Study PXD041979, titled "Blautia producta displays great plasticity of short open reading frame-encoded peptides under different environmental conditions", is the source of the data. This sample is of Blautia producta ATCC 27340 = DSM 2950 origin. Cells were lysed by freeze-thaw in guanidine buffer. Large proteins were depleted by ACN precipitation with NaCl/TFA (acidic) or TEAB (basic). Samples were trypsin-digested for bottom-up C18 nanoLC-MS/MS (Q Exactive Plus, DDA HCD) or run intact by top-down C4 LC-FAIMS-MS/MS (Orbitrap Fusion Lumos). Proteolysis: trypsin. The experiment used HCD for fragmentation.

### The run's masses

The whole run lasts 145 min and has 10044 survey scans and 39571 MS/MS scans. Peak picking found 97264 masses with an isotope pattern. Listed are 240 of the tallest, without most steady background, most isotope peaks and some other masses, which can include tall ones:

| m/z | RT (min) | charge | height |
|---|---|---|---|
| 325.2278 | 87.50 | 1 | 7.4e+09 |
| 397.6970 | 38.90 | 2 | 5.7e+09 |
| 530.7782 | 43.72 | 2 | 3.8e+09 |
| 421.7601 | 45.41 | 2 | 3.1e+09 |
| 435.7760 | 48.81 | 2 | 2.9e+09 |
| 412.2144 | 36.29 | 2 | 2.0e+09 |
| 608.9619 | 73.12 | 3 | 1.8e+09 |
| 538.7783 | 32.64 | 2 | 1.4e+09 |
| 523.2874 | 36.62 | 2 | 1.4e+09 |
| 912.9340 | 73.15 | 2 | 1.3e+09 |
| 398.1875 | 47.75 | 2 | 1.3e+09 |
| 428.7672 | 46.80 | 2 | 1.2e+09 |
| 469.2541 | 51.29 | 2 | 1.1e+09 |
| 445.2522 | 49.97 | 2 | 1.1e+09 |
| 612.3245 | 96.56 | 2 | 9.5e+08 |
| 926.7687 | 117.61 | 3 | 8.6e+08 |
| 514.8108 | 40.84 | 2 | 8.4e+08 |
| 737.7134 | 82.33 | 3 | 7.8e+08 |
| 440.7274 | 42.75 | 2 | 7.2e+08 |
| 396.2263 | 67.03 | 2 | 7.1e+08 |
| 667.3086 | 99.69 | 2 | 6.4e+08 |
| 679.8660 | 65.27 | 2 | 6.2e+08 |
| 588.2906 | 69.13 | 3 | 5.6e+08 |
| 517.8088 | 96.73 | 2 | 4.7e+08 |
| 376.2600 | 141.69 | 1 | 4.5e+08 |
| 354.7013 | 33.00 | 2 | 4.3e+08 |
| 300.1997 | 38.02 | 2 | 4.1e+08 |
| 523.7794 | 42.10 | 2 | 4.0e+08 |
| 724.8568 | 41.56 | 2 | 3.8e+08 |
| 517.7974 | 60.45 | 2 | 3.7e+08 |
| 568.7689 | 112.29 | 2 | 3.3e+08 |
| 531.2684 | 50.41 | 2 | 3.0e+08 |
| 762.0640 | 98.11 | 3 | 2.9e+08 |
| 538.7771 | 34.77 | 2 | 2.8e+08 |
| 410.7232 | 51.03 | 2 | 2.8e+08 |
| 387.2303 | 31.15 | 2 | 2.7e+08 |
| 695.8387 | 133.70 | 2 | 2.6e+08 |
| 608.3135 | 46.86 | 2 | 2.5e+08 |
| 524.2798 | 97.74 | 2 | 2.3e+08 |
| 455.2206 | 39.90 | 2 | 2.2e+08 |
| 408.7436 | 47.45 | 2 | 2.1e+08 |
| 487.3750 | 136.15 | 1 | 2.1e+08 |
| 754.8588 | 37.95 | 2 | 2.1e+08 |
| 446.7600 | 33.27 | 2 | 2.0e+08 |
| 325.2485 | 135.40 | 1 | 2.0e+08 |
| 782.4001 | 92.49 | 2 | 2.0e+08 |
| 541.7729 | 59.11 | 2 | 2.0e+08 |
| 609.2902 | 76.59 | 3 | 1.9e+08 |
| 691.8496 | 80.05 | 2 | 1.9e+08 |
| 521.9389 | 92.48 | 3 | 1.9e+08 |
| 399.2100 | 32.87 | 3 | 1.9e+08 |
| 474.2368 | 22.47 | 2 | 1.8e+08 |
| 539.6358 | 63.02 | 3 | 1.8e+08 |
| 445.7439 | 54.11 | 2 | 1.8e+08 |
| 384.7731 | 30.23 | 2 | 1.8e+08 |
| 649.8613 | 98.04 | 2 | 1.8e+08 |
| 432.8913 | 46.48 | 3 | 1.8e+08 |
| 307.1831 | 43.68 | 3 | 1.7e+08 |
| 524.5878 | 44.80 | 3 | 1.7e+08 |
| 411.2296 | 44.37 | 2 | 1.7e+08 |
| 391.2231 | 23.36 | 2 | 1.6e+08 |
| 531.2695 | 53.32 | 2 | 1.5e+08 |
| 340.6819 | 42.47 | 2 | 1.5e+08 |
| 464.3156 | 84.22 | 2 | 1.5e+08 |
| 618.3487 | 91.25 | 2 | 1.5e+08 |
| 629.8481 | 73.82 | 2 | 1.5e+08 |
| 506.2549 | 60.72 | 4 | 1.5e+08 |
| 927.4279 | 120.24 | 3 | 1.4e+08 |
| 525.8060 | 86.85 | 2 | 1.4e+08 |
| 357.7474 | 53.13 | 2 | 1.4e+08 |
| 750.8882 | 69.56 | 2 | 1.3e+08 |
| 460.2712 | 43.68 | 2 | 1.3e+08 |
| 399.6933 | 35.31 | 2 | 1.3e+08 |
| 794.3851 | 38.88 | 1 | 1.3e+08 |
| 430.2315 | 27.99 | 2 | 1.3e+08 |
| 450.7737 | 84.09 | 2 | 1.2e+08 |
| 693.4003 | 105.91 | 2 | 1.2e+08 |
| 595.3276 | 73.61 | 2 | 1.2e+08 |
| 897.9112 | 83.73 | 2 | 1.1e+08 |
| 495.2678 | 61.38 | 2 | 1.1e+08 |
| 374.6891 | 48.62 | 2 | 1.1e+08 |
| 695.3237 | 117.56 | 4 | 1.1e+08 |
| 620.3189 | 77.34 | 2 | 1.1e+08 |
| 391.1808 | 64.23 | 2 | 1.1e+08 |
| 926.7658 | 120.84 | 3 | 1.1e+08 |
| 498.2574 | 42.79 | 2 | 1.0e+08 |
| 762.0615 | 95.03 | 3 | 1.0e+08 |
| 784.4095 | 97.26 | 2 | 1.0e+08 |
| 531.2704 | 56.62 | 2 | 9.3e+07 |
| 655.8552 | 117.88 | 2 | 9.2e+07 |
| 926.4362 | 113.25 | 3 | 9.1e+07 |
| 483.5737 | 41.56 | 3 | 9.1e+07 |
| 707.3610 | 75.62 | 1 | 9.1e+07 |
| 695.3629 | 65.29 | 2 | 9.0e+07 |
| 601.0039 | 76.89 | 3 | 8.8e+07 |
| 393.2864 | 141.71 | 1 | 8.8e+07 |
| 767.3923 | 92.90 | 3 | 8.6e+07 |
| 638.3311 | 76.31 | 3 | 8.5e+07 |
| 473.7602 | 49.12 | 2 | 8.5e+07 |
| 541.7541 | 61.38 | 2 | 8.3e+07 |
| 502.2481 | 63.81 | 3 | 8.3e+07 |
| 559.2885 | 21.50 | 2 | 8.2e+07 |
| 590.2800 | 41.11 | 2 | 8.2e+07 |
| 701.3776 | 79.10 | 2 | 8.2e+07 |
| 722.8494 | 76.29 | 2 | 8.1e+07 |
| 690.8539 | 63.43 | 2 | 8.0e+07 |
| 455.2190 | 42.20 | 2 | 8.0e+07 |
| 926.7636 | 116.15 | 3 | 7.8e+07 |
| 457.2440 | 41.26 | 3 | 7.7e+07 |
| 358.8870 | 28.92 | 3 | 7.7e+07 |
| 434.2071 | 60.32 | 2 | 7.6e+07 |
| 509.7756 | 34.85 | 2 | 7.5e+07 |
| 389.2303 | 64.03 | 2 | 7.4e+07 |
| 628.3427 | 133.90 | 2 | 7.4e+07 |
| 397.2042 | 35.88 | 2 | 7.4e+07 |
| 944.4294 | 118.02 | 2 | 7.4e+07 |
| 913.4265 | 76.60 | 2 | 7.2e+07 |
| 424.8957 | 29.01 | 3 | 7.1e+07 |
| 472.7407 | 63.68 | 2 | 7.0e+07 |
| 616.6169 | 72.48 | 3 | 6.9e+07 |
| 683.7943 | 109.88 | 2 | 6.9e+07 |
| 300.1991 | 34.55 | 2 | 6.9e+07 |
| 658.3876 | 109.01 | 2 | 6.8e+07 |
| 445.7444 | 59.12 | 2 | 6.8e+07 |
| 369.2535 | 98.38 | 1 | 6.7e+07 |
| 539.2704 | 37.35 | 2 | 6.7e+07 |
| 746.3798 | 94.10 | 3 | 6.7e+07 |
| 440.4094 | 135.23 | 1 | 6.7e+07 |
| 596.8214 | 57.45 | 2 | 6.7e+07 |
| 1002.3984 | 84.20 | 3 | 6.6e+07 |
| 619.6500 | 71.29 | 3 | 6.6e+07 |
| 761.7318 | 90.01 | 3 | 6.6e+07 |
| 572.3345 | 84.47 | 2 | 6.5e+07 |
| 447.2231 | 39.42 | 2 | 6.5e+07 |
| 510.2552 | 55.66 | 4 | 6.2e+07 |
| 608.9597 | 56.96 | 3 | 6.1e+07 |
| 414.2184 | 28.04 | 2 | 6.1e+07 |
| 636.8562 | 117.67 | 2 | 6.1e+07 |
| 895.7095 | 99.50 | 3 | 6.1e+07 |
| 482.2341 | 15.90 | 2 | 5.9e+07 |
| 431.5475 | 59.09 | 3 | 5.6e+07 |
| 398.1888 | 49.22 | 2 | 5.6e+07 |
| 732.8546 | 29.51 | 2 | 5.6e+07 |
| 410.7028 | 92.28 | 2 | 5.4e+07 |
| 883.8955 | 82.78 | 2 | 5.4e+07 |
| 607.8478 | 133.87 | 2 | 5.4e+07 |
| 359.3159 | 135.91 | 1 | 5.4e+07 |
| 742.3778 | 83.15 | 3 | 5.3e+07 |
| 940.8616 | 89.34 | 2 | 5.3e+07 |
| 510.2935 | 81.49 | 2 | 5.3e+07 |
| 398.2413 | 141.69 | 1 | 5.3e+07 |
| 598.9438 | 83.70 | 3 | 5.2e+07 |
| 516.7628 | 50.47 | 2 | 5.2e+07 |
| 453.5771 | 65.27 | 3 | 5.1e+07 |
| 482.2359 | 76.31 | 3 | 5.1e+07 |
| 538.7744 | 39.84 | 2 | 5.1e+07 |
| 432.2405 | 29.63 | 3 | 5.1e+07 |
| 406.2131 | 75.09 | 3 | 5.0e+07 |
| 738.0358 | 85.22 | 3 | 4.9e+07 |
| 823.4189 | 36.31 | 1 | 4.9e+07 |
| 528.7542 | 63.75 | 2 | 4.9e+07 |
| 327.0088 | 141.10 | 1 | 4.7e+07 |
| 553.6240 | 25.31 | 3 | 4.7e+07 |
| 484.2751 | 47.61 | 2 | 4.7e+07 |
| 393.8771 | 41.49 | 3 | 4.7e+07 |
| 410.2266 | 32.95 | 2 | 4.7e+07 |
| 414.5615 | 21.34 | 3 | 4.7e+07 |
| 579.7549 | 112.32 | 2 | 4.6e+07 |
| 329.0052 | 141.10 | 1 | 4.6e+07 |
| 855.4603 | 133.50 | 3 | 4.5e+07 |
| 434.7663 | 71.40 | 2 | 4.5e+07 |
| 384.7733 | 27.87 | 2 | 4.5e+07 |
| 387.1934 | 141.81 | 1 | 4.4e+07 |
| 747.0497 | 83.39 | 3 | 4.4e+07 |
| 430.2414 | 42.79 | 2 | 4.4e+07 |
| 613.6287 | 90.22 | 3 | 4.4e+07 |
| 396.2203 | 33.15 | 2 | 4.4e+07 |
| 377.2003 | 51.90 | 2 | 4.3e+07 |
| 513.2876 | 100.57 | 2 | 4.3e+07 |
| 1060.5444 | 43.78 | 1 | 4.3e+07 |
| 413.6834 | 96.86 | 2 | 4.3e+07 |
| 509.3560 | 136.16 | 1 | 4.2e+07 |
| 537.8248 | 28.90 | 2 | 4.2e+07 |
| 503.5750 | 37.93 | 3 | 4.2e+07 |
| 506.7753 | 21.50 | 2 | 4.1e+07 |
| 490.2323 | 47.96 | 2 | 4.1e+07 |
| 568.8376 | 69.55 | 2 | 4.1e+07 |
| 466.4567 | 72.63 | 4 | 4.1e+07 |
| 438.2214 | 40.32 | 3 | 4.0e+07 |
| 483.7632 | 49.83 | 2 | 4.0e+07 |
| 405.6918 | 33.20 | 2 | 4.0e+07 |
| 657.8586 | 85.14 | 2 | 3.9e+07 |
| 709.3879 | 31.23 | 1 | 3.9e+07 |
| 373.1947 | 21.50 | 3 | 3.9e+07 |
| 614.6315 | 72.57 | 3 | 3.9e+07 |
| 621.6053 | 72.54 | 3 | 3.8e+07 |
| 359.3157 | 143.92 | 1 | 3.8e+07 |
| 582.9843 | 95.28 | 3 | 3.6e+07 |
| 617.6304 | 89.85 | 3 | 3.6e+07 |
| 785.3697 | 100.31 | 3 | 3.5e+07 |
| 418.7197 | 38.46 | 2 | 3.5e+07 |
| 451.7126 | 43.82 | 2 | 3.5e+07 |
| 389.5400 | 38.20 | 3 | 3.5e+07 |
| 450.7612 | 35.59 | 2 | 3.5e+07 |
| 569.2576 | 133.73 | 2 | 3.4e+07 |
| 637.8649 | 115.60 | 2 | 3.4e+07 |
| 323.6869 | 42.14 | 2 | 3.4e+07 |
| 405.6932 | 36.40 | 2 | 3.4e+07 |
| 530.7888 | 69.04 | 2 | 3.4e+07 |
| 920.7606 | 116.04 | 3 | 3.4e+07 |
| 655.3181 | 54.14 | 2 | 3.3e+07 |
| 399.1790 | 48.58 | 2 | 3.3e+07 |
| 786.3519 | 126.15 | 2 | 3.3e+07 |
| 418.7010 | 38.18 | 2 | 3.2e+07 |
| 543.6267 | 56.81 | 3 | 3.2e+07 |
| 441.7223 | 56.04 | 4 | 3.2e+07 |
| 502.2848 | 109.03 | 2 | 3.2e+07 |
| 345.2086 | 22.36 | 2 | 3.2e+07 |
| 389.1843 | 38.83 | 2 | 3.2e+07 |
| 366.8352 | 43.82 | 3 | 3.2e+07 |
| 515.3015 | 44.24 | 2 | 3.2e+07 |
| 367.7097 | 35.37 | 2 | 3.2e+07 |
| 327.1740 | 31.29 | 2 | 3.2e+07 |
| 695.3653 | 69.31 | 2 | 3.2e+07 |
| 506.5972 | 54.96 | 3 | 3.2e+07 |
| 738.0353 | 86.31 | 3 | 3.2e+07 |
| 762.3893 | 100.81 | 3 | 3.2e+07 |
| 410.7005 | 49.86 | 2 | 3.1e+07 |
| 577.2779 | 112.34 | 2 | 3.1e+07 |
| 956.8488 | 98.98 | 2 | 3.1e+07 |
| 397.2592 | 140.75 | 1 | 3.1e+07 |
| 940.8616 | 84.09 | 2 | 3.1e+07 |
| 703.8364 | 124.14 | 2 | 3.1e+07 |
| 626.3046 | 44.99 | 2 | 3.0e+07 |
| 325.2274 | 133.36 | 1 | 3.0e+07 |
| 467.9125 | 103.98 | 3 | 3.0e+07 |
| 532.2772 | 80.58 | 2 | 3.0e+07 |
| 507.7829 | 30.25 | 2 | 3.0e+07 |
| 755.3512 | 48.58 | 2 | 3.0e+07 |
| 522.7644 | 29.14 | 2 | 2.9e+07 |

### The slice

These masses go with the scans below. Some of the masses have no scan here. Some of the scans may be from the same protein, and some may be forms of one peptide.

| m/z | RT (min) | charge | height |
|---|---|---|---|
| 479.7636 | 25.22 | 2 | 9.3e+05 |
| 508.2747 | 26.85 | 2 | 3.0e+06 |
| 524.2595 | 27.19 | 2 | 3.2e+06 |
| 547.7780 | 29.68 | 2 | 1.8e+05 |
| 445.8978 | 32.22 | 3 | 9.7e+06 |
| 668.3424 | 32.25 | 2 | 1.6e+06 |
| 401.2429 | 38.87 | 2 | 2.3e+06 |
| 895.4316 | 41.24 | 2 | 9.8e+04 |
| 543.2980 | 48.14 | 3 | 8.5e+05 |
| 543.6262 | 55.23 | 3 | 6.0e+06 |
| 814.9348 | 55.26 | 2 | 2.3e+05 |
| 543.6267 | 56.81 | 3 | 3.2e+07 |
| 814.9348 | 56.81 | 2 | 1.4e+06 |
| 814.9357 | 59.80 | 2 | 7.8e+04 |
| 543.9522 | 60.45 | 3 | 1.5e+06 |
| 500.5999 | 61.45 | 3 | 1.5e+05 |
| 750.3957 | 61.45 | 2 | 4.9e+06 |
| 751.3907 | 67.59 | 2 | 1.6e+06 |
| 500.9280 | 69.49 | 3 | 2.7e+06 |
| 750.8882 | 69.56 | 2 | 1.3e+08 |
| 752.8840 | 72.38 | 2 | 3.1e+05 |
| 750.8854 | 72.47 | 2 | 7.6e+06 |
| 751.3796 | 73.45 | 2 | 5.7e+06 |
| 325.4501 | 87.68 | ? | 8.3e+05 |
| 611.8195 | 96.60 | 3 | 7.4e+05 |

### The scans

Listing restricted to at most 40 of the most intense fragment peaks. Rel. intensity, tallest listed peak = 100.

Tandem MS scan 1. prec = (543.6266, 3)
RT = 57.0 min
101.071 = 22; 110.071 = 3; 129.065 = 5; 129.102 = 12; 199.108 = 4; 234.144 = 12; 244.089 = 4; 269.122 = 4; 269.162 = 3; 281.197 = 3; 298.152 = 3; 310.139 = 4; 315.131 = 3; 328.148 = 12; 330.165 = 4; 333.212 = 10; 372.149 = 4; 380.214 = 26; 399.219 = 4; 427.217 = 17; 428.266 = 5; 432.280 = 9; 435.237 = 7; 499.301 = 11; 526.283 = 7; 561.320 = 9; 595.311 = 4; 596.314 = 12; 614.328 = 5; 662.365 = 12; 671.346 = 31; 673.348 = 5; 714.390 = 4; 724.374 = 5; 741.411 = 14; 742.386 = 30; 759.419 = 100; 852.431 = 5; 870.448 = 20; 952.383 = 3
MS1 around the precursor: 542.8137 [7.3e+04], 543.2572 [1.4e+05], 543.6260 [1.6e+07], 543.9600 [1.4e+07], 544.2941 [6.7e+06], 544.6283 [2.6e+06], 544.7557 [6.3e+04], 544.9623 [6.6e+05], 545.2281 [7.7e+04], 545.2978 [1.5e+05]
Peptide: KWLAN(+0.98)GAQPTEVVSK
Est. probability: 99%
From: Small ribosomal subunit protein bS16 (rpsP, A0ABX6J5R7)
Annotation: 101.071 -> Q immonium, 129.065 -> GA internal, 129.102 -> y1-H2O, 199.108 -> PT internal, 234.144 -> y2, 298.152 -> b2-NH3, 310.139 -> PTE-H2O internal, 315.131 -> AN(+0.98)GA internal, 328.148 -> PTE internal, 330.165 -> TEV internal, 333.212 -> y3, 372.149 -> N(+0.98)GAQ internal, 380.214 -> y7++, 427.217 -> b8-NH3++, 428.266 -> b3, 432.280 -> y4, 435.237 -> y8-H2O++, 499.301 -> b4, 526.283 -> PTEVV internal, 561.320 -> y5, 596.314 -> b5-H2O, 614.328 -> b5, 662.365 -> y6, 671.346 -> b6, 714.390 -> a7, 724.374 -> b7-H2O, 741.411 -> y7-H2O, 742.386 -> b7, 759.419 -> y7, 852.431 -> b8-H2O, 870.448 -> b8

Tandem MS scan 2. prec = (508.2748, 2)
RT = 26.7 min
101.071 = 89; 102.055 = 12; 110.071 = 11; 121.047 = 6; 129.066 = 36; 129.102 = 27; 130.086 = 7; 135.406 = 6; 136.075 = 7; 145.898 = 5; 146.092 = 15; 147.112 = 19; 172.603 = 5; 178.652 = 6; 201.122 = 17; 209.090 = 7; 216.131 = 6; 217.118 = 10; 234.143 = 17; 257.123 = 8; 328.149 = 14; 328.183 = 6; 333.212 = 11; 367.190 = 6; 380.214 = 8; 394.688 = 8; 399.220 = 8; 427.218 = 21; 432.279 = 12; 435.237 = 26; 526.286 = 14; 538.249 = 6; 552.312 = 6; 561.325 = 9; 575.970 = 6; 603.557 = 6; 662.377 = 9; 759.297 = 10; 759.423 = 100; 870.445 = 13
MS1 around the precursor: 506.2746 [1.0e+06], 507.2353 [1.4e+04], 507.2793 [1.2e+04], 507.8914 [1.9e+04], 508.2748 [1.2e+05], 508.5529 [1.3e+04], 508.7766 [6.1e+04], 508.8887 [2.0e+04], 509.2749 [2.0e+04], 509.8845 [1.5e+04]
Against scan 1, the neutral mass is about 613.32 Da lighter. Recurring here: that scan's y2, y3, y4, y5, y6, y7 and y7++. Shifted by that mass: that scan's b7 to 129.066 (b2 here), b8 to 257.123 (b3 here).
Peptide: GAQPTEVVSK
Est. probability: 99%
From: Small ribosomal subunit protein bS16 (rpsP, A0ABX6J5R7)
Annotation: 101.071 -> a2, 102.055 -> E immonium, 129.066 -> b2, 129.102 -> y1-H2O, 130.086 -> y1-NH3, 147.112 -> y1, 216.131 -> y2-H2O, 217.118 -> y2-NH3, 234.143 -> y2, 257.123 -> b3, 328.149 -> PTE internal, 328.183 -> EVV internal, 333.212 -> y3, 380.214 -> y7++, 427.218 -> PTEV internal, 432.279 -> y4, 435.237 -> y8-H2O++, 526.286 -> PTEVV internal, 561.325 -> y5, 662.377 -> y6, 759.423 -> y7, 870.445 -> y8-NH3

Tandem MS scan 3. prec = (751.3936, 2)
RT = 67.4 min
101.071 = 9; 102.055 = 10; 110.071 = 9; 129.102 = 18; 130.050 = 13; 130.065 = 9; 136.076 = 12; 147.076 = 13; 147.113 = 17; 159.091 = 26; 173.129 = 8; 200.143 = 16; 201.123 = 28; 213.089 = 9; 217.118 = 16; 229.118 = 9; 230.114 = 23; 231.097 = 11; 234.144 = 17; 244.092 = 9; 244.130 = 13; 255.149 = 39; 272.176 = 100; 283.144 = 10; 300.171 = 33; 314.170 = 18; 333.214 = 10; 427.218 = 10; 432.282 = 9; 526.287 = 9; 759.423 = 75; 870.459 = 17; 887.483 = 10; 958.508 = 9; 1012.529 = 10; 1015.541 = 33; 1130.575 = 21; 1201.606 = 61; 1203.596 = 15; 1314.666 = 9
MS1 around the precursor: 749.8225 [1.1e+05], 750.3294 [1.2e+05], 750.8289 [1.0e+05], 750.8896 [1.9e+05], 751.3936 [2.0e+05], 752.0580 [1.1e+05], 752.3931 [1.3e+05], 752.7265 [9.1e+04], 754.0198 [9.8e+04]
Peptide: WLAN(+0.98)GAQPTEVVSK via the M+1 peak
Est. probability: 90%
From: Small ribosomal subunit protein bS16 (rpsP, A0ABX6J5R7)
Annotation: 101.071 -> Q immonium, 102.055 -> E immonium, 129.102 -> y1-H2O, 147.113 -> y1, 159.091 -> W immonium, 201.123 -> EV-CO internal, 213.089 -> TE-H2O internal, 217.118 -> y2-NH3, 229.118 -> EV internal, 231.097 -> TE internal, 234.144 -> y2, 244.092 -> AN(+0.98)G internal, 272.176 -> a2, 300.171 -> b2, 333.214 -> y3, 427.218 -> PTEV internal, 432.282 -> y4, 526.287 -> PTEVV internal, 759.423 -> y7, 870.459 -> y8-NH3, 887.483 -> y8, 1015.541 -> y10, 1130.575 -> y11, 1201.606 -> y12

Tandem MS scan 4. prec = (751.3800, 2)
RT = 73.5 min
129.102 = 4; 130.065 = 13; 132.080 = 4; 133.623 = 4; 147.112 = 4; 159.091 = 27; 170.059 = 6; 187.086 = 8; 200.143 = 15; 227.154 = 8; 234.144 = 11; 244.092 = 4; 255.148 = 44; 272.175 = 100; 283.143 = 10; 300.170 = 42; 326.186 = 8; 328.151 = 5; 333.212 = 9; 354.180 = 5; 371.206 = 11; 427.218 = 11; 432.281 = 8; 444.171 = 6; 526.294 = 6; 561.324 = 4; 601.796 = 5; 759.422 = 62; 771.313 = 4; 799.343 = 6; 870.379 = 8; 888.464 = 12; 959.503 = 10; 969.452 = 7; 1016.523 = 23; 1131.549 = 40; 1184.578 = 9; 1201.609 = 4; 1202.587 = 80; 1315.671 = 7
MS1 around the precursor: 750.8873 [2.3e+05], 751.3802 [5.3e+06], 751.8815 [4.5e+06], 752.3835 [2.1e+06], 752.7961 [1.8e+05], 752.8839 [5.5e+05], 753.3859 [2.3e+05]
Against scan 1, this peptide measures about 127.11 Da lighter. Recurring here: that scan's y2, y3, y4, y5 and y7.
Peptide: WLAN(+0.98)GAQ(+0.98)PTEVVSK
Est. probability: 99%
From: Small ribosomal subunit protein bS16 (rpsP, A0ABX6J5R7)
Annotation: 129.102 -> y1-H2O, 147.112 -> y1, 159.091 -> W immonium, 234.144 -> y2, 244.092 -> AN(+0.98)G internal, 272.175 -> a2, 300.170 -> b2, 328.151 -> Q(+0.98)PT internal, 333.212 -> y3, 371.206 -> b3, 427.218 -> PTEV internal, 432.281 -> y4, 561.324 -> y5, 601.796 -> y12++, 759.422 -> y7, 888.464 -> y8, 959.503 -> y9, 1016.523 -> y10, 1131.549 -> y11, 1184.578 -> y12-H2O, 1202.587 -> y12, 1315.671 -> y13

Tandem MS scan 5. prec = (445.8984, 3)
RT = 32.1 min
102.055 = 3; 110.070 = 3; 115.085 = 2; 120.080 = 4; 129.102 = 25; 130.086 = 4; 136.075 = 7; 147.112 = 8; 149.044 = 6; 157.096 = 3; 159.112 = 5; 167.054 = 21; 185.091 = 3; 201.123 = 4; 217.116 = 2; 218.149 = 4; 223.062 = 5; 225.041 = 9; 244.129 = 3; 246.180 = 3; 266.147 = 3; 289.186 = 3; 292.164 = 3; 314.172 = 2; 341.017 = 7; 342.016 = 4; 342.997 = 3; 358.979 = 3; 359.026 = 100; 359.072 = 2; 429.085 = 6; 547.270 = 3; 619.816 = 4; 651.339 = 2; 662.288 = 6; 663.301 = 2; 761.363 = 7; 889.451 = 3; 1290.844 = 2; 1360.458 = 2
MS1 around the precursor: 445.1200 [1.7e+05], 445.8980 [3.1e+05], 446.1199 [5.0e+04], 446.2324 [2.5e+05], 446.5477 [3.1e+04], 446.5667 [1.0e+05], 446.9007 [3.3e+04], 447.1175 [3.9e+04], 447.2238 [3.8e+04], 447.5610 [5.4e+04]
Peptide: PSVYKVDEEAAK
Est. probability: 99%
From: Small ribosomal subunit protein bS16 (rpsP, A0ABX6J5R7)
Annotation: 102.055 -> E immonium, 129.102 -> y1-H2O, 130.086 -> y1-NH3, 136.075 -> Y immonium, 147.112 -> y1, 157.096 -> a2, 185.091 -> b2, 201.123 -> y2-NH3, 218.149 -> y2, 266.147 -> b3-H2O, 289.186 -> y3, 547.270 -> y5, 619.816 -> y11++, 662.288 -> y6, 761.363 -> y7, 889.451 -> y8

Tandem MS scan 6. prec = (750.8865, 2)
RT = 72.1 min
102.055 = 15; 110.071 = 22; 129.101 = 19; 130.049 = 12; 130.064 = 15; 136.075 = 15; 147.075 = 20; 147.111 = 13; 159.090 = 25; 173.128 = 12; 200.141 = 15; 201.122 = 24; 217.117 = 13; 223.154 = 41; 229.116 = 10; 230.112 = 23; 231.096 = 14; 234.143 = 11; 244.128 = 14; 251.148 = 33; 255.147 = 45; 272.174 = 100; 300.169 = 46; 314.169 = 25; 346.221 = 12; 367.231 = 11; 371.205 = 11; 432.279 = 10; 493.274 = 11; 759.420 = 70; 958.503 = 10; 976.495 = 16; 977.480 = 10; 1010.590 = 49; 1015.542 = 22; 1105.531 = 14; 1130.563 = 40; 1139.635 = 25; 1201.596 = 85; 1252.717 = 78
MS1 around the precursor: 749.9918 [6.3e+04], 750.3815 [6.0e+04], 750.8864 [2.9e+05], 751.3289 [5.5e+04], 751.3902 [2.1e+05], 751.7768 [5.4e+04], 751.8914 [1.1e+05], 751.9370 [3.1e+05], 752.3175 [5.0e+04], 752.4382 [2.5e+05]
Relative to scan 4, this peptide measures about 0.99 Da lighter. Recurring here: that scan's b2, b3, y1, y2, y4 and y7. Moved by the same mass: that scan's y10 to 1015.542, y11 to 1130.563, y12 to 1201.596.
Peptide: WLAN(+0.98)GAQPTEVVSK
Est. probability: 99%
From: Small ribosomal subunit protein bS16 (rpsP, A0ABX6J5R7)
Annotation: 102.055 -> E immonium, 129.101 -> y1-H2O, 147.111 -> y1, 159.090 -> W immonium, 201.122 -> EV-CO internal, 217.117 -> y2-NH3, 229.116 -> EV internal, 231.096 -> TE internal, 234.143 -> y2, 272.174 -> a2, 300.169 -> b2, 371.205 -> b3, 432.279 -> y4, 759.420 -> y7, 1015.542 -> y10, 1130.563 -> y11, 1201.596 -> y12

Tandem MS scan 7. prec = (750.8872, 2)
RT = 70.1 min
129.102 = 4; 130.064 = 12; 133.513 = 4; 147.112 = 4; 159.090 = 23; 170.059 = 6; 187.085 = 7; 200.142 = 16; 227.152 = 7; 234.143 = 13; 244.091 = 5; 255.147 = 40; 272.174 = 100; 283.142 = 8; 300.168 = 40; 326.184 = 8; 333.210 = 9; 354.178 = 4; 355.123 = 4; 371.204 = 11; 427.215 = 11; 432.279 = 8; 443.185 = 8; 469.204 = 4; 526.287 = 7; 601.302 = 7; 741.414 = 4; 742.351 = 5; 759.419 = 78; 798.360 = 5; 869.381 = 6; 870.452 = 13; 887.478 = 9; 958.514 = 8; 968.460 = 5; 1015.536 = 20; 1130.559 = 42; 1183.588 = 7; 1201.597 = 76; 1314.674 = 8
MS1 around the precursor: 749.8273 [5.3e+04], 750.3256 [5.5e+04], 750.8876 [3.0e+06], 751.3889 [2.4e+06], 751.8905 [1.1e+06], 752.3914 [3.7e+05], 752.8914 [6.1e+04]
The same precursor as scan 6, but 2 min earlier. Recurring here: scan 6's b3, y1, y2, y4, y7, y10, y11 and y12.
Peptide: WLAN(+0.98)GAQPTEVVSK
Est. probability: 99%
From: Small ribosomal subunit protein bS16 (rpsP, A0ABX6J5R7)
Annotation: 129.102 -> y1-H2O, 147.112 -> y1, 159.090 -> W immonium, 234.143 -> y2, 244.091 -> AN(+0.98)G internal, 272.174 -> a2, 300.168 -> b2, 333.210 -> y3, 371.204 -> b3, 427.215 -> PTEV internal, 432.279 -> y4, 469.204 -> b4-NH3, 526.287 -> PTEVV internal, 601.302 -> y12++, 741.414 -> y7-H2O, 742.351 -> b7, 759.419 -> y7, 870.452 -> y8-NH3, 887.478 -> y8, 958.514 -> y9, 1015.536 -> y10, 1130.559 -> y11, 1183.588 -> y12-H2O, 1201.597 -> y12, 1314.674 -> y13

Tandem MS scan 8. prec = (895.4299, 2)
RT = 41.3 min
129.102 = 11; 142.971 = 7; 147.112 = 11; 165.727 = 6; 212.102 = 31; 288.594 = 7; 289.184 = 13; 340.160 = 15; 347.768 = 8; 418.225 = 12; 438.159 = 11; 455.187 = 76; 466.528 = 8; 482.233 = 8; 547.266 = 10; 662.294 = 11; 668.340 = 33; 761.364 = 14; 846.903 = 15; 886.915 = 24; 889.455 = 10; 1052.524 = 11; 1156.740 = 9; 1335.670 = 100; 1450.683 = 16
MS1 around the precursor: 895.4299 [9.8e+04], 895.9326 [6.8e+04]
Relative to scan 5, the neutral mass is about 454.17 Da heavier. The peaks in common include that scan's y1, y3, y5, y6, y7 and y8. Moved by the same mass, divided by the ion's charge: that scan's y11++ to 846.903 (y15++ here).
Peptide: PNQDPSVYKVDEEAAK
Est. probability: 99%
From: Small ribosomal subunit protein bS16 (rpsP, A0ABX6J5R7)
Annotation: 129.102 -> y1-H2O, 147.112 -> y1, 212.102 -> b2, 289.184 -> y3, 340.160 -> b3, 418.225 -> y4, 438.159 -> b4-NH3, 455.187 -> b4, 547.266 -> y5, 662.294 -> y6, 668.340 -> y12++, 761.364 -> y7, 846.903 -> y15++, 886.915 -> p-NH3++, 889.455 -> y8, 1052.524 -> y9, 1335.670 -> y12, 1450.683 -> y13

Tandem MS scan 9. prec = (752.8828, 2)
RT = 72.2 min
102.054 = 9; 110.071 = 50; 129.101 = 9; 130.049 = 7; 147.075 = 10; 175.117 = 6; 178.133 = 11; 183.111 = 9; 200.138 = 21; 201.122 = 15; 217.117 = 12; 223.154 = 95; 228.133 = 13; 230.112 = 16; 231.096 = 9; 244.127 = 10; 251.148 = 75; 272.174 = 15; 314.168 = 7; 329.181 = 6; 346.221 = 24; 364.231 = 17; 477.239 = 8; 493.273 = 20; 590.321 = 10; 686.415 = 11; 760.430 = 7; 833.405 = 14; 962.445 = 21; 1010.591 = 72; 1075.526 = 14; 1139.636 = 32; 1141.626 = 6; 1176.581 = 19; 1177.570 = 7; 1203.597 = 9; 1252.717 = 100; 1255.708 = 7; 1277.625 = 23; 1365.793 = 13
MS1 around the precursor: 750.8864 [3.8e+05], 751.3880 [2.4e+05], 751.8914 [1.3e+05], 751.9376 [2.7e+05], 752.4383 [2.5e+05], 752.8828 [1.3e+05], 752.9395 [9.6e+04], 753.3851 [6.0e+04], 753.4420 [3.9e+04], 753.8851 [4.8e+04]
Peptide: NLTTLENEISQSR
Est. probability: 99%
From: LemA family protein (GXM18_17820, A0ABX6JEF1)
Annotation: 102.054 -> E immonium, 175.117 -> y1, 200.138 -> a2, 228.133 -> b2, 329.181 -> b3, 477.239 -> y4, 590.321 -> y5, 833.405 -> y7, 962.445 -> y8, 1075.526 -> y9, 1176.581 -> y10, 1277.625 -> y11
Apparently also in the isolation window: HIIEPINPSITLR, charge 2, m/z 751.94; its peaks: 251.148 -> b2, 364.231 -> b3, 493.273 -> b4, 686.415 -> y6, 1010.591 -> y9, 1139.636 -> y10, 1252.717 -> y11, 1365.793 -> y12

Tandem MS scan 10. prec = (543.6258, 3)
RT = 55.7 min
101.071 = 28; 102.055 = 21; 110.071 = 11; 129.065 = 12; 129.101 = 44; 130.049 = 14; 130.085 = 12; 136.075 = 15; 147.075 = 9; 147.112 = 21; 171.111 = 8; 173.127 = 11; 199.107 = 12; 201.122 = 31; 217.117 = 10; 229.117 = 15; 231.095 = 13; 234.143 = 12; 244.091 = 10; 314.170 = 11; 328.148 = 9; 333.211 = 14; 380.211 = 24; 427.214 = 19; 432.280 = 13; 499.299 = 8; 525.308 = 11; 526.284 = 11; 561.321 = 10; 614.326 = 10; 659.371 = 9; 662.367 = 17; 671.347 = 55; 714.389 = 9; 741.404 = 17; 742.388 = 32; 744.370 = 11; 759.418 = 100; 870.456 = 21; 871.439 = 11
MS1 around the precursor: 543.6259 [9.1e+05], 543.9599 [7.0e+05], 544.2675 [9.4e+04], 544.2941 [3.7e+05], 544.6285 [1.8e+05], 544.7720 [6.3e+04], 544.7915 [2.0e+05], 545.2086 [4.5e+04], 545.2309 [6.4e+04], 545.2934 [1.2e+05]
Same precursor as scan 1. Recurring here: that scan's b7, y2, y3, y4, y5, y6, y7 and y7++.
Peptide: KWLAN(+0.98)GAQPTEVVSK
Est. probability: 98%
From: Small ribosomal subunit protein bS16 (rpsP, A0ABX6J5R7)
Annotation: 101.071 -> Q immonium, 102.055 -> E immonium, 129.065 -> GA internal, 129.101 -> y1-H2O, 130.085 -> y1-NH3, 147.112 -> y1, 171.111 -> PT-CO internal, 199.107 -> PT internal, 201.122 -> EV-CO internal, 217.117 -> y2-NH3, 229.117 -> EV internal, 231.095 -> TE internal, 234.143 -> y2, 244.091 -> AN(+0.98)G internal, 328.148 -> PTE internal, 333.211 -> y3, 380.211 -> y7++, 427.214 -> b8-NH3++, 432.280 -> y4, 499.299 -> b4, 526.284 -> PTEVV internal, 561.321 -> y5, 614.326 -> b5, 662.367 -> y6, 671.347 -> b6, 714.389 -> a7, 741.404 -> y7-H2O, 742.388 -> b7, 759.418 -> y7

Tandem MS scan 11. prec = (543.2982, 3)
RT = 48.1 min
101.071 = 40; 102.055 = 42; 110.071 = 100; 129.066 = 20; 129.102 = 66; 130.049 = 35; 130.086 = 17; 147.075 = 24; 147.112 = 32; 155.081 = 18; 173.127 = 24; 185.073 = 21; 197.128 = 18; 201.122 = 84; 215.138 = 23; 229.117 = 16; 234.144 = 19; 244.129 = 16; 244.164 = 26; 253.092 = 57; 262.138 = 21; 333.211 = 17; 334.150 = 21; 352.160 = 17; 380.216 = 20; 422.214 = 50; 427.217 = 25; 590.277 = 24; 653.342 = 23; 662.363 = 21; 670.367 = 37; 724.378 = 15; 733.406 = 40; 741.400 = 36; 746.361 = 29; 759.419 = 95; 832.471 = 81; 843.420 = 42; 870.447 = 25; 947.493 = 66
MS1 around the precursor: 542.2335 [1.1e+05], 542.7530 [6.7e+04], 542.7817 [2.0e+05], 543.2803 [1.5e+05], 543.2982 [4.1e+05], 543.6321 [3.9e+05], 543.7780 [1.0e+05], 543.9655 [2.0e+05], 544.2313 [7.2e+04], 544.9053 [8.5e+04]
Against scan 10, the neutral mass is about 0.98 Da lighter. Recurring here: scan 10's y1, y2, y3, y6, y7 and y7++. Shifted by that mass: scan 10's b6 to 670.367, b7 to 741.400.
Peptide: KWLANGAQPTEVVSK
Est. probability: 99%
From: Small ribosomal subunit protein bS16 (rpsP, A0ABX6J5R7)
Annotation: 101.071 -> Q immonium, 102.055 -> E immonium, 129.102 -> y1-H2O, 130.086 -> y1-NH3, 147.112 -> y1, 234.144 -> y2, 333.211 -> y3, 380.216 -> y7++, 427.217 -> PTEV internal, 653.342 -> b6-NH3, 662.363 -> y6, 670.367 -> b6, 724.378 -> b7-NH3, 741.400 -> b7, 759.419 -> y7, 870.447 -> y8-NH3

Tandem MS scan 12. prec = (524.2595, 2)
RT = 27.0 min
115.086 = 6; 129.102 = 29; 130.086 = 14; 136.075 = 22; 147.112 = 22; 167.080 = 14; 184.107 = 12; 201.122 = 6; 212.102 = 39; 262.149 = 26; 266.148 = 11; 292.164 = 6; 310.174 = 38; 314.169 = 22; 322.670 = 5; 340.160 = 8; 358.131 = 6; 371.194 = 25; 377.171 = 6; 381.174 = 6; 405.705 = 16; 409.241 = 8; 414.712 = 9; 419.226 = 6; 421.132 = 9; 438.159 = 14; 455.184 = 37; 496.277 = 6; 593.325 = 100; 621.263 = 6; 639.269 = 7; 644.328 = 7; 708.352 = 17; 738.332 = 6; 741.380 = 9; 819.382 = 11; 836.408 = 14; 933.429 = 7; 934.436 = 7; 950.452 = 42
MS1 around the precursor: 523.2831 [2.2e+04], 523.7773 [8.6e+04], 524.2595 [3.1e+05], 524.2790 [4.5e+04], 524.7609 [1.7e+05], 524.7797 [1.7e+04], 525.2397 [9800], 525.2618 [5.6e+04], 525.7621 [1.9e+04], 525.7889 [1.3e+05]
Compared with scan 8, this peptide measures about 742.34 Da lighter. Recurring here: scan 8's b2, b3, b4 and y1. Shifted by that mass: scan 8's y12 to 593.325 (y5 here), y13 to 708.352 (y6 here).
Peptide: PNQDPSVYK
Est. probability: 99%
From: Small ribosomal subunit protein bS16 (rpsP, A0ABX6J5R7)
Annotation: 129.102 -> y1-H2O, 130.086 -> y1-NH3, 136.075 -> Y immonium, 147.112 -> y1, 184.107 -> a2, 212.102 -> b2, 292.164 -> y2-H2O, 310.174 -> y2, 340.160 -> b3, 358.131 -> NQD internal, 409.241 -> y3, 438.159 -> b4-NH3, 455.184 -> b4, 496.277 -> y4, 593.325 -> y5, 621.263 -> b6-H2O, 639.269 -> b6, 708.352 -> y6, 738.332 -> b7, 819.382 -> y7-NH3, 836.408 -> y7, 933.429 -> y8-NH3, 934.436 -> y8-NH3 13C, 950.452 -> y8

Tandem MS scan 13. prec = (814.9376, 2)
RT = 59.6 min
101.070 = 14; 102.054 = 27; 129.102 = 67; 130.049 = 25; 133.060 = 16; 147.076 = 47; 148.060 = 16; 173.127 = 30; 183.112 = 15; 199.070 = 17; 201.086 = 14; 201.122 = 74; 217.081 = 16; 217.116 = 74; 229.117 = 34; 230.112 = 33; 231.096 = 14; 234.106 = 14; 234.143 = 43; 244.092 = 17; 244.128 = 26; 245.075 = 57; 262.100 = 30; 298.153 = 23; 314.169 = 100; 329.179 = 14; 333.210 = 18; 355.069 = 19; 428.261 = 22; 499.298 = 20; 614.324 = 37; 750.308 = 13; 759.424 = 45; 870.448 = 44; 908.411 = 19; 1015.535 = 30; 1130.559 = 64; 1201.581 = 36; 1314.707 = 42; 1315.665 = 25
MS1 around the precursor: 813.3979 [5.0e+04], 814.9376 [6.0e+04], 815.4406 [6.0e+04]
The same neutral mass as scan 1, in a different charge state, but 3 min later. Shared peaks include that scan's b3, b4, b5, y2, y3 and y7.
Peptide: KWLAN(+0.98)GAQPTEVVSK
Est. probability: 99%
From: Small ribosomal subunit protein bS16 (rpsP, A0ABX6J5R7)
Annotation: 101.070 -> Q immonium, 102.054 -> E immonium, 129.102 -> y1-H2O, 217.116 -> y2-NH3, 234.143 -> y2, 244.092 -> AN(+0.98)G internal, 298.153 -> b2-NH3, 333.210 -> y3, 428.261 -> b3, 499.298 -> b4, 614.324 -> b5, 759.424 -> y7, 1015.535 -> y10, 1130.559 -> y11

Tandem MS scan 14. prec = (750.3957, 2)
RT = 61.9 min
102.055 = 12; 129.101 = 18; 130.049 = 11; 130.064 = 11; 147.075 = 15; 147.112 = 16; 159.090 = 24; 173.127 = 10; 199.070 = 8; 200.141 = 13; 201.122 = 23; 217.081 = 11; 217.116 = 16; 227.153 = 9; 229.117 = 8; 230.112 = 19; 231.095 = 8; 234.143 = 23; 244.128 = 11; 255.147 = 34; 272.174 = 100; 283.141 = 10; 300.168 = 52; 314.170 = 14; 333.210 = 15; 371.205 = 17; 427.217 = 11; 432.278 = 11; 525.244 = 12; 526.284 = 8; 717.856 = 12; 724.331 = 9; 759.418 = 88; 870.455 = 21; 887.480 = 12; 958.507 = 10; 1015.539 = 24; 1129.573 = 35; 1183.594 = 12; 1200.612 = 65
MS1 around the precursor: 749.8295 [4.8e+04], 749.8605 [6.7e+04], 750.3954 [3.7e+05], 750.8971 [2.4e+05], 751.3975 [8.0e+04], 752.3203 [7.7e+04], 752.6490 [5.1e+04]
Compared with scan 6, this peptide measures about 0.98 Da lighter. Recurring here: that scan's b2, b3, y1, y2, y4, y7 and y10. Moved by the same mass: that scan's y11 to 1129.573, y12 to 1200.612.
Peptide: WLANGAQPTEVVSK
Est. probability: 99%
From: Small ribosomal subunit protein bS16 (rpsP, A0ABX6J5R7)
Annotation: 102.055 -> E immonium, 129.101 -> y1-H2O, 147.112 -> y1, 159.090 -> W immonium, 201.122 -> EV-CO internal, 217.116 -> y2-NH3, 229.117 -> EV internal, 231.095 -> TE internal, 234.143 -> y2, 272.174 -> a2, 300.168 -> b2, 333.210 -> y3, 371.205 -> b3, 427.217 -> PTEV internal, 432.278 -> y4, 525.244 -> b5-NH3, 526.284 -> PTEVV internal, 724.331 -> b7-NH3, 759.418 -> y7, 870.455 -> y8-NH3, 887.480 -> y8, 958.507 -> y9, 1015.539 -> y10, 1129.573 -> y11, 1183.594 -> y12-NH3, 1200.612 -> y12

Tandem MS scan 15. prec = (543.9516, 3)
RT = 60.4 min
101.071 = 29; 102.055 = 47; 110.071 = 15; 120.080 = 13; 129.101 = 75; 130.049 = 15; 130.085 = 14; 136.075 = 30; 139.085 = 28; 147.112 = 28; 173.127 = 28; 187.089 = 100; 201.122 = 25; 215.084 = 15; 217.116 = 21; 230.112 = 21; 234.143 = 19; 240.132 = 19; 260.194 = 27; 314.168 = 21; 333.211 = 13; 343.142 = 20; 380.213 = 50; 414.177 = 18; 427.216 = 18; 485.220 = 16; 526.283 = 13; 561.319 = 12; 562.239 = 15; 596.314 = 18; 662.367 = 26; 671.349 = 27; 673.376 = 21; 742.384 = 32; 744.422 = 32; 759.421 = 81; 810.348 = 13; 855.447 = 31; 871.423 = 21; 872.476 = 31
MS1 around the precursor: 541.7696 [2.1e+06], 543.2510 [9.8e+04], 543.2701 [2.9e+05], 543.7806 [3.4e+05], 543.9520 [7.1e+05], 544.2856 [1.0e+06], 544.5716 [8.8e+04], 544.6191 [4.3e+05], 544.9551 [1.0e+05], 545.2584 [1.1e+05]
Compared with scan 13, the neutral mass is about 0.97 Da heavier. Recurring here: scan 13's y2, y3 and y7.
Peptide: KWLAN(+0.98)GAQ(+0.98)PTEVVSK
Est. probability: 90%
From: Small ribosomal subunit protein bS16 (rpsP, A0ABX6J5R7)
Annotation: 102.055 -> E immonium, 129.101 -> y1-H2O, 130.085 -> y1-NH3, 147.112 -> y1, 217.116 -> y2-NH3, 234.143 -> y2, 333.211 -> y3, 380.213 -> y7++, 427.216 -> b8-H2O++, 526.283 -> PTEVV internal, 561.319 -> y5, 596.314 -> b5-H2O, 662.367 -> y6, 671.349 -> b6, 742.384 -> b7, 759.421 -> y7, 871.423 -> b8

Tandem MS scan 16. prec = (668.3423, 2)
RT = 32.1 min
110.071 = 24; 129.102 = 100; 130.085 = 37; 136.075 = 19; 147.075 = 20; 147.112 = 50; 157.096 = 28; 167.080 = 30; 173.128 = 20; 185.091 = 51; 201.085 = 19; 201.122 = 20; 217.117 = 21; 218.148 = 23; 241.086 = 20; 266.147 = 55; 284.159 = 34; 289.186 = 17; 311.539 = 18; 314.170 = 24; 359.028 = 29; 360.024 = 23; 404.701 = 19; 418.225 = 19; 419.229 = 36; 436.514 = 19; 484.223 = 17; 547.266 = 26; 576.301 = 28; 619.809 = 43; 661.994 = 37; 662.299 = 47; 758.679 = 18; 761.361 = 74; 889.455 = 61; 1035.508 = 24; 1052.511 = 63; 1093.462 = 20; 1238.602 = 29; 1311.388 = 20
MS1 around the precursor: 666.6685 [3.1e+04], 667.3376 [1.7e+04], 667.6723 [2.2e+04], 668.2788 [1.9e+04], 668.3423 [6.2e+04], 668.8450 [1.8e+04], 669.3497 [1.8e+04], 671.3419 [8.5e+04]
The same neutral mass as scan 5, in a different charge state and at about the same time. Recurring here: that scan's y1, y2, y3, y5, y6, y7, y8 and y11++.
Peptide: PSVYKVDEEAAK
Est. probability: 99%
From: Small ribosomal subunit protein bS16 (rpsP, A0ABX6J5R7)
Annotation: 129.102 -> y1-H2O, 130.085 -> y1-NH3, 136.075 -> Y immonium, 147.112 -> y1, 157.096 -> a2, 167.080 -> b2-H2O, 185.091 -> b2, 201.085 -> EA internal, 201.122 -> y2-NH3, 218.148 -> y2, 266.147 -> b3-H2O, 284.159 -> b3, 289.186 -> y3, 418.225 -> y4, 547.266 -> y5, 576.301 -> y10++, 619.809 -> y11++, 662.299 -> y6, 761.361 -> y7, 889.455 -> y8, 1035.508 -> y9-NH3, 1052.511 -> y9, 1238.602 -> y11

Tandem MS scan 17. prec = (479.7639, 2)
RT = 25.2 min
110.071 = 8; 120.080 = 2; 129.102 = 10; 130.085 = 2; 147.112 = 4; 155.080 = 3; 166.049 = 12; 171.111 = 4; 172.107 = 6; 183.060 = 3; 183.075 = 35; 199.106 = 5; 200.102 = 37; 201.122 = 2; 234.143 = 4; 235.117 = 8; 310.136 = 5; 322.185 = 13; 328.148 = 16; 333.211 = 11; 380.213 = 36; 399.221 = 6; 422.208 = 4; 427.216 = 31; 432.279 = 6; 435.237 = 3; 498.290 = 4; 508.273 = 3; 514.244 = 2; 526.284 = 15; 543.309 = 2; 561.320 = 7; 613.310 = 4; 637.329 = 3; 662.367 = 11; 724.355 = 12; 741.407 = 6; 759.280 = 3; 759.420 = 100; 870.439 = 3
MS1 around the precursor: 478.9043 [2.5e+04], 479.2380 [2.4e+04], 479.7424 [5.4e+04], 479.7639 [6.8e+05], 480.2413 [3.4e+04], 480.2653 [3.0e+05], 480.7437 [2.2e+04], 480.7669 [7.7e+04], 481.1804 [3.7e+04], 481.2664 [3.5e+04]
Relative to scan 2, the neutral mass is about 57.02 Da lighter. The peaks in common include scan 2's y1, y2, y3, y4, y5, y6, y7 and y7++. Shifted by that mass: that scan's b3 to 200.102 (b2 here).
Peptide: AQPTEVVSK
Est. probability: 99%
From: Small ribosomal subunit protein bS16 (rpsP, A0ABX6J5R7)
Annotation: 129.102 -> y1-H2O, 130.085 -> y1-NH3, 147.112 -> y1, 171.111 -> PT-CO internal, 172.107 -> a2, 183.075 -> b2-NH3, 199.106 -> PT internal, 200.102 -> b2, 234.143 -> y2, 310.136 -> PTE-H2O internal, 328.148 -> PTE internal, 333.211 -> y3, 380.213 -> y7++, 427.216 -> PTEV internal, 432.279 -> y4, 435.237 -> y8-H2O++, 526.284 -> PTEVV internal, 543.309 -> y5-H2O, 561.320 -> y5, 662.367 -> y6, 741.407 -> y7-H2O, 759.420 -> y7

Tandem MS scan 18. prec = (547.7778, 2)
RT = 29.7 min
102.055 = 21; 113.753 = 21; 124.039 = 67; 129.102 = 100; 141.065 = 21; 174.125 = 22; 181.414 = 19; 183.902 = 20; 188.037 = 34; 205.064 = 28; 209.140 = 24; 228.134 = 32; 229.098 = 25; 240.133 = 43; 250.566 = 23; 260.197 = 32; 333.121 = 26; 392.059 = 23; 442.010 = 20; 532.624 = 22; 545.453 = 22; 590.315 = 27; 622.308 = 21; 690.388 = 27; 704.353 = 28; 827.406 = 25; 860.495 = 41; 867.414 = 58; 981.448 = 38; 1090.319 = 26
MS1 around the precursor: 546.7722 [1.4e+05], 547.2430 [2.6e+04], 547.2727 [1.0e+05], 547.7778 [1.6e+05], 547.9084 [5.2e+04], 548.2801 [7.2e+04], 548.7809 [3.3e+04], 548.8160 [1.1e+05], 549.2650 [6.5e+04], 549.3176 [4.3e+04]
Peptide: INYNNTVEK
Est. probability: 90%
From: LemA family protein (GXM18_17820, A0ABX6JEF1)
Annotation: 102.055 -> E immonium, 129.102 -> y1-H2O, 228.134 -> b2, 590.315 -> y5, 704.353 -> y6, 867.414 -> y7, 981.448 -> y8

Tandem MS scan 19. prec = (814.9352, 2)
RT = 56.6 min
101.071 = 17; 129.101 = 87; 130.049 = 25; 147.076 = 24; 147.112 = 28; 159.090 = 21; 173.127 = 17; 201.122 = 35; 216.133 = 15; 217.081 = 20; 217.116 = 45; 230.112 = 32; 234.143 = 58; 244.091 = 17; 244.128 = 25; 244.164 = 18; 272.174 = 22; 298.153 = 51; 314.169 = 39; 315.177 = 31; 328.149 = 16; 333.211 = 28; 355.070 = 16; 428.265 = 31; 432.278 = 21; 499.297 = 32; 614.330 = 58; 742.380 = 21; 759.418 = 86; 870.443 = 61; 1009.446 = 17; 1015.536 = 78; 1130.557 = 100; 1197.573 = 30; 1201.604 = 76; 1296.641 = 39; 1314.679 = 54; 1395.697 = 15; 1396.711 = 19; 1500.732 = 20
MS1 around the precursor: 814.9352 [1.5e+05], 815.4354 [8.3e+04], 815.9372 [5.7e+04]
Same neutral mass as scan 10, in a different charge state. Recurring here: scan 10's b4, b5, b7, y1, y2, y3, y4 and y7.
Peptide: KWLAN(+0.98)GAQPTEVVSK
Est. probability: 99%
From: Small ribosomal subunit protein bS16 (rpsP, A0ABX6J5R7)
Annotation: 101.071 -> Q immonium, 129.101 -> y1-H2O, 147.112 -> y1, 159.090 -> W immonium, 216.133 -> y2-H2O, 217.116 -> y2-NH3, 234.143 -> y2, 244.091 -> AN(+0.98)G internal, 298.153 -> b2-NH3, 315.177 -> b2, 328.149 -> PTE internal, 333.211 -> y3, 428.265 -> b3, 432.278 -> y4, 499.297 -> b4, 614.330 -> b5, 742.380 -> b7, 759.418 -> y7, 870.443 -> b8, 1015.536 -> y10, 1130.557 -> y11, 1197.573 -> b11, 1201.604 -> y12, 1296.641 -> b12, 1314.679 -> y13, 1395.697 -> b13, 1396.711 -> b13 13C, 1500.732 -> y14

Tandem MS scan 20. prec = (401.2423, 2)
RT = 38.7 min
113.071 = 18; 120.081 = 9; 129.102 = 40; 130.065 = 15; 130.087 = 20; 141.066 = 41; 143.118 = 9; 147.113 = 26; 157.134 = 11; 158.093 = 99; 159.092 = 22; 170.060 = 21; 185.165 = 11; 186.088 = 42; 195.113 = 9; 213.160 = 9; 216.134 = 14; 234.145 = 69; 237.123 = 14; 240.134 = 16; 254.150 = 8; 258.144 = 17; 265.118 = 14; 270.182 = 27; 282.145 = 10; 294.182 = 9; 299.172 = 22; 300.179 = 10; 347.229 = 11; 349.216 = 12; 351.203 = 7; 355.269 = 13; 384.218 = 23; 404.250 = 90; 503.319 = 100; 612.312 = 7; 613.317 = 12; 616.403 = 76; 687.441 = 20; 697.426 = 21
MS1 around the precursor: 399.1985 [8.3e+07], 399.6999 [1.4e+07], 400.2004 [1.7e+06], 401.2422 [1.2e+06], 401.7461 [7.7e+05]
Peptide: NALVGISK
Est. probability: 90%
From: PilZ domain-containing protein (GXM18_27425, A0ABX6JHN0)
Annotation: 129.102 -> y1-H2O, 130.087 -> y1-NH3, 147.113 -> y1, 158.093 -> a2, 185.165 -> LV-CO internal, 186.088 -> b2, 213.160 -> LV internal, 216.134 -> y2-H2O, 234.145 -> y2, 240.134 -> GIS-H2O internal, 258.144 -> GIS internal, 270.182 -> LVG internal, 282.145 -> b3-NH3, 299.172 -> b3, 347.229 -> y3, 404.250 -> y4, 503.319 -> y5, 616.403 -> y6, 687.441 -> y7

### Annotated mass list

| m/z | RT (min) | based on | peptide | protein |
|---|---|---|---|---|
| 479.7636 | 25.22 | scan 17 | AQPTEVVSK | rpsP |
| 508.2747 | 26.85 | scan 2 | GAQPTEVVSK | rpsP |
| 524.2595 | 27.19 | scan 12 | PNQDPSVYK | rpsP |
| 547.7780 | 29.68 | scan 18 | INYNNTVEK | LemA family protein (A0ABX6JEF1) |
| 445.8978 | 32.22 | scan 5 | PSVYKVDEEAAK | rpsP |
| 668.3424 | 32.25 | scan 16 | PSVYKVDEEAAK | rpsP |
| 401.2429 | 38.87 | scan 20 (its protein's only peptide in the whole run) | NALVGISK | PilZ domain-containing protein (A0ABX6JHN0) (rests on one peptide) |
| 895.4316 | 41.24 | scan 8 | PNQDPSVYKVDEEAAK | rpsP |
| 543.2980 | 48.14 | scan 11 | KWLANGAQPTEVVSK | rpsP |
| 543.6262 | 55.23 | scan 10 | KWLAN(+0.98)GAQPTEVVSK | rpsP |
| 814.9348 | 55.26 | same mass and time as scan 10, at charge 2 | KWLAN(+0.98)GAQPTEVVSK | rpsP |
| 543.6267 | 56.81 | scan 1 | KWLAN(+0.98)GAQPTEVVSK | rpsP |
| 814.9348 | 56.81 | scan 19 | KWLAN(+0.98)GAQPTEVVSK | rpsP |
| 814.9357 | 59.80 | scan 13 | KWLAN(+0.98)GAQPTEVVSK | rpsP |
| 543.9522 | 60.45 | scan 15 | KWLAN(+0.98)GAQ(+0.98)PTEVVSK | rpsP |
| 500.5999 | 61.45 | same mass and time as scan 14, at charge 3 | WLANGAQPTEVVSK | rpsP |
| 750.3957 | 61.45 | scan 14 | WLANGAQPTEVVSK | rpsP |
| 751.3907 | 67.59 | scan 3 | WLAN(+0.98)GAQPTEVVSK via the M+1 peak | rpsP |
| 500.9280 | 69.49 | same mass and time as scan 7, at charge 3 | WLAN(+0.98)GAQPTEVVSK | rpsP |
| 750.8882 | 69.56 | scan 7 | WLAN(+0.98)GAQPTEVVSK | rpsP |
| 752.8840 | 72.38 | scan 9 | NLTTLENEISQSR | LemA family protein (A0ABX6JEF1) |
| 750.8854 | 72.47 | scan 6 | WLAN(+0.98)GAQPTEVVSK | rpsP |
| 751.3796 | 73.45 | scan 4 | WLAN(+0.98)GAQ(+0.98)PTEVVSK | rpsP |
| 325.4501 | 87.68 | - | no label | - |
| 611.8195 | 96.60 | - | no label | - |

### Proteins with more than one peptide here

- Scans 1, 2, 3, 4, 5, 6, 7, 8, 10, 11, 12, 13, 14, 15, 16, 17 and 19: 7 peptides of Small ribosomal subunit protein bS16 (rpsP, A0ABX6J5R7). These scans cover residues 42-72 of its 81 residues.
- Scans 9 and 18: 2 peptides of LemA family protein (GXM18_17820, A0ABX6JEF1). These scans cover residues 121-142 of its 184 residues.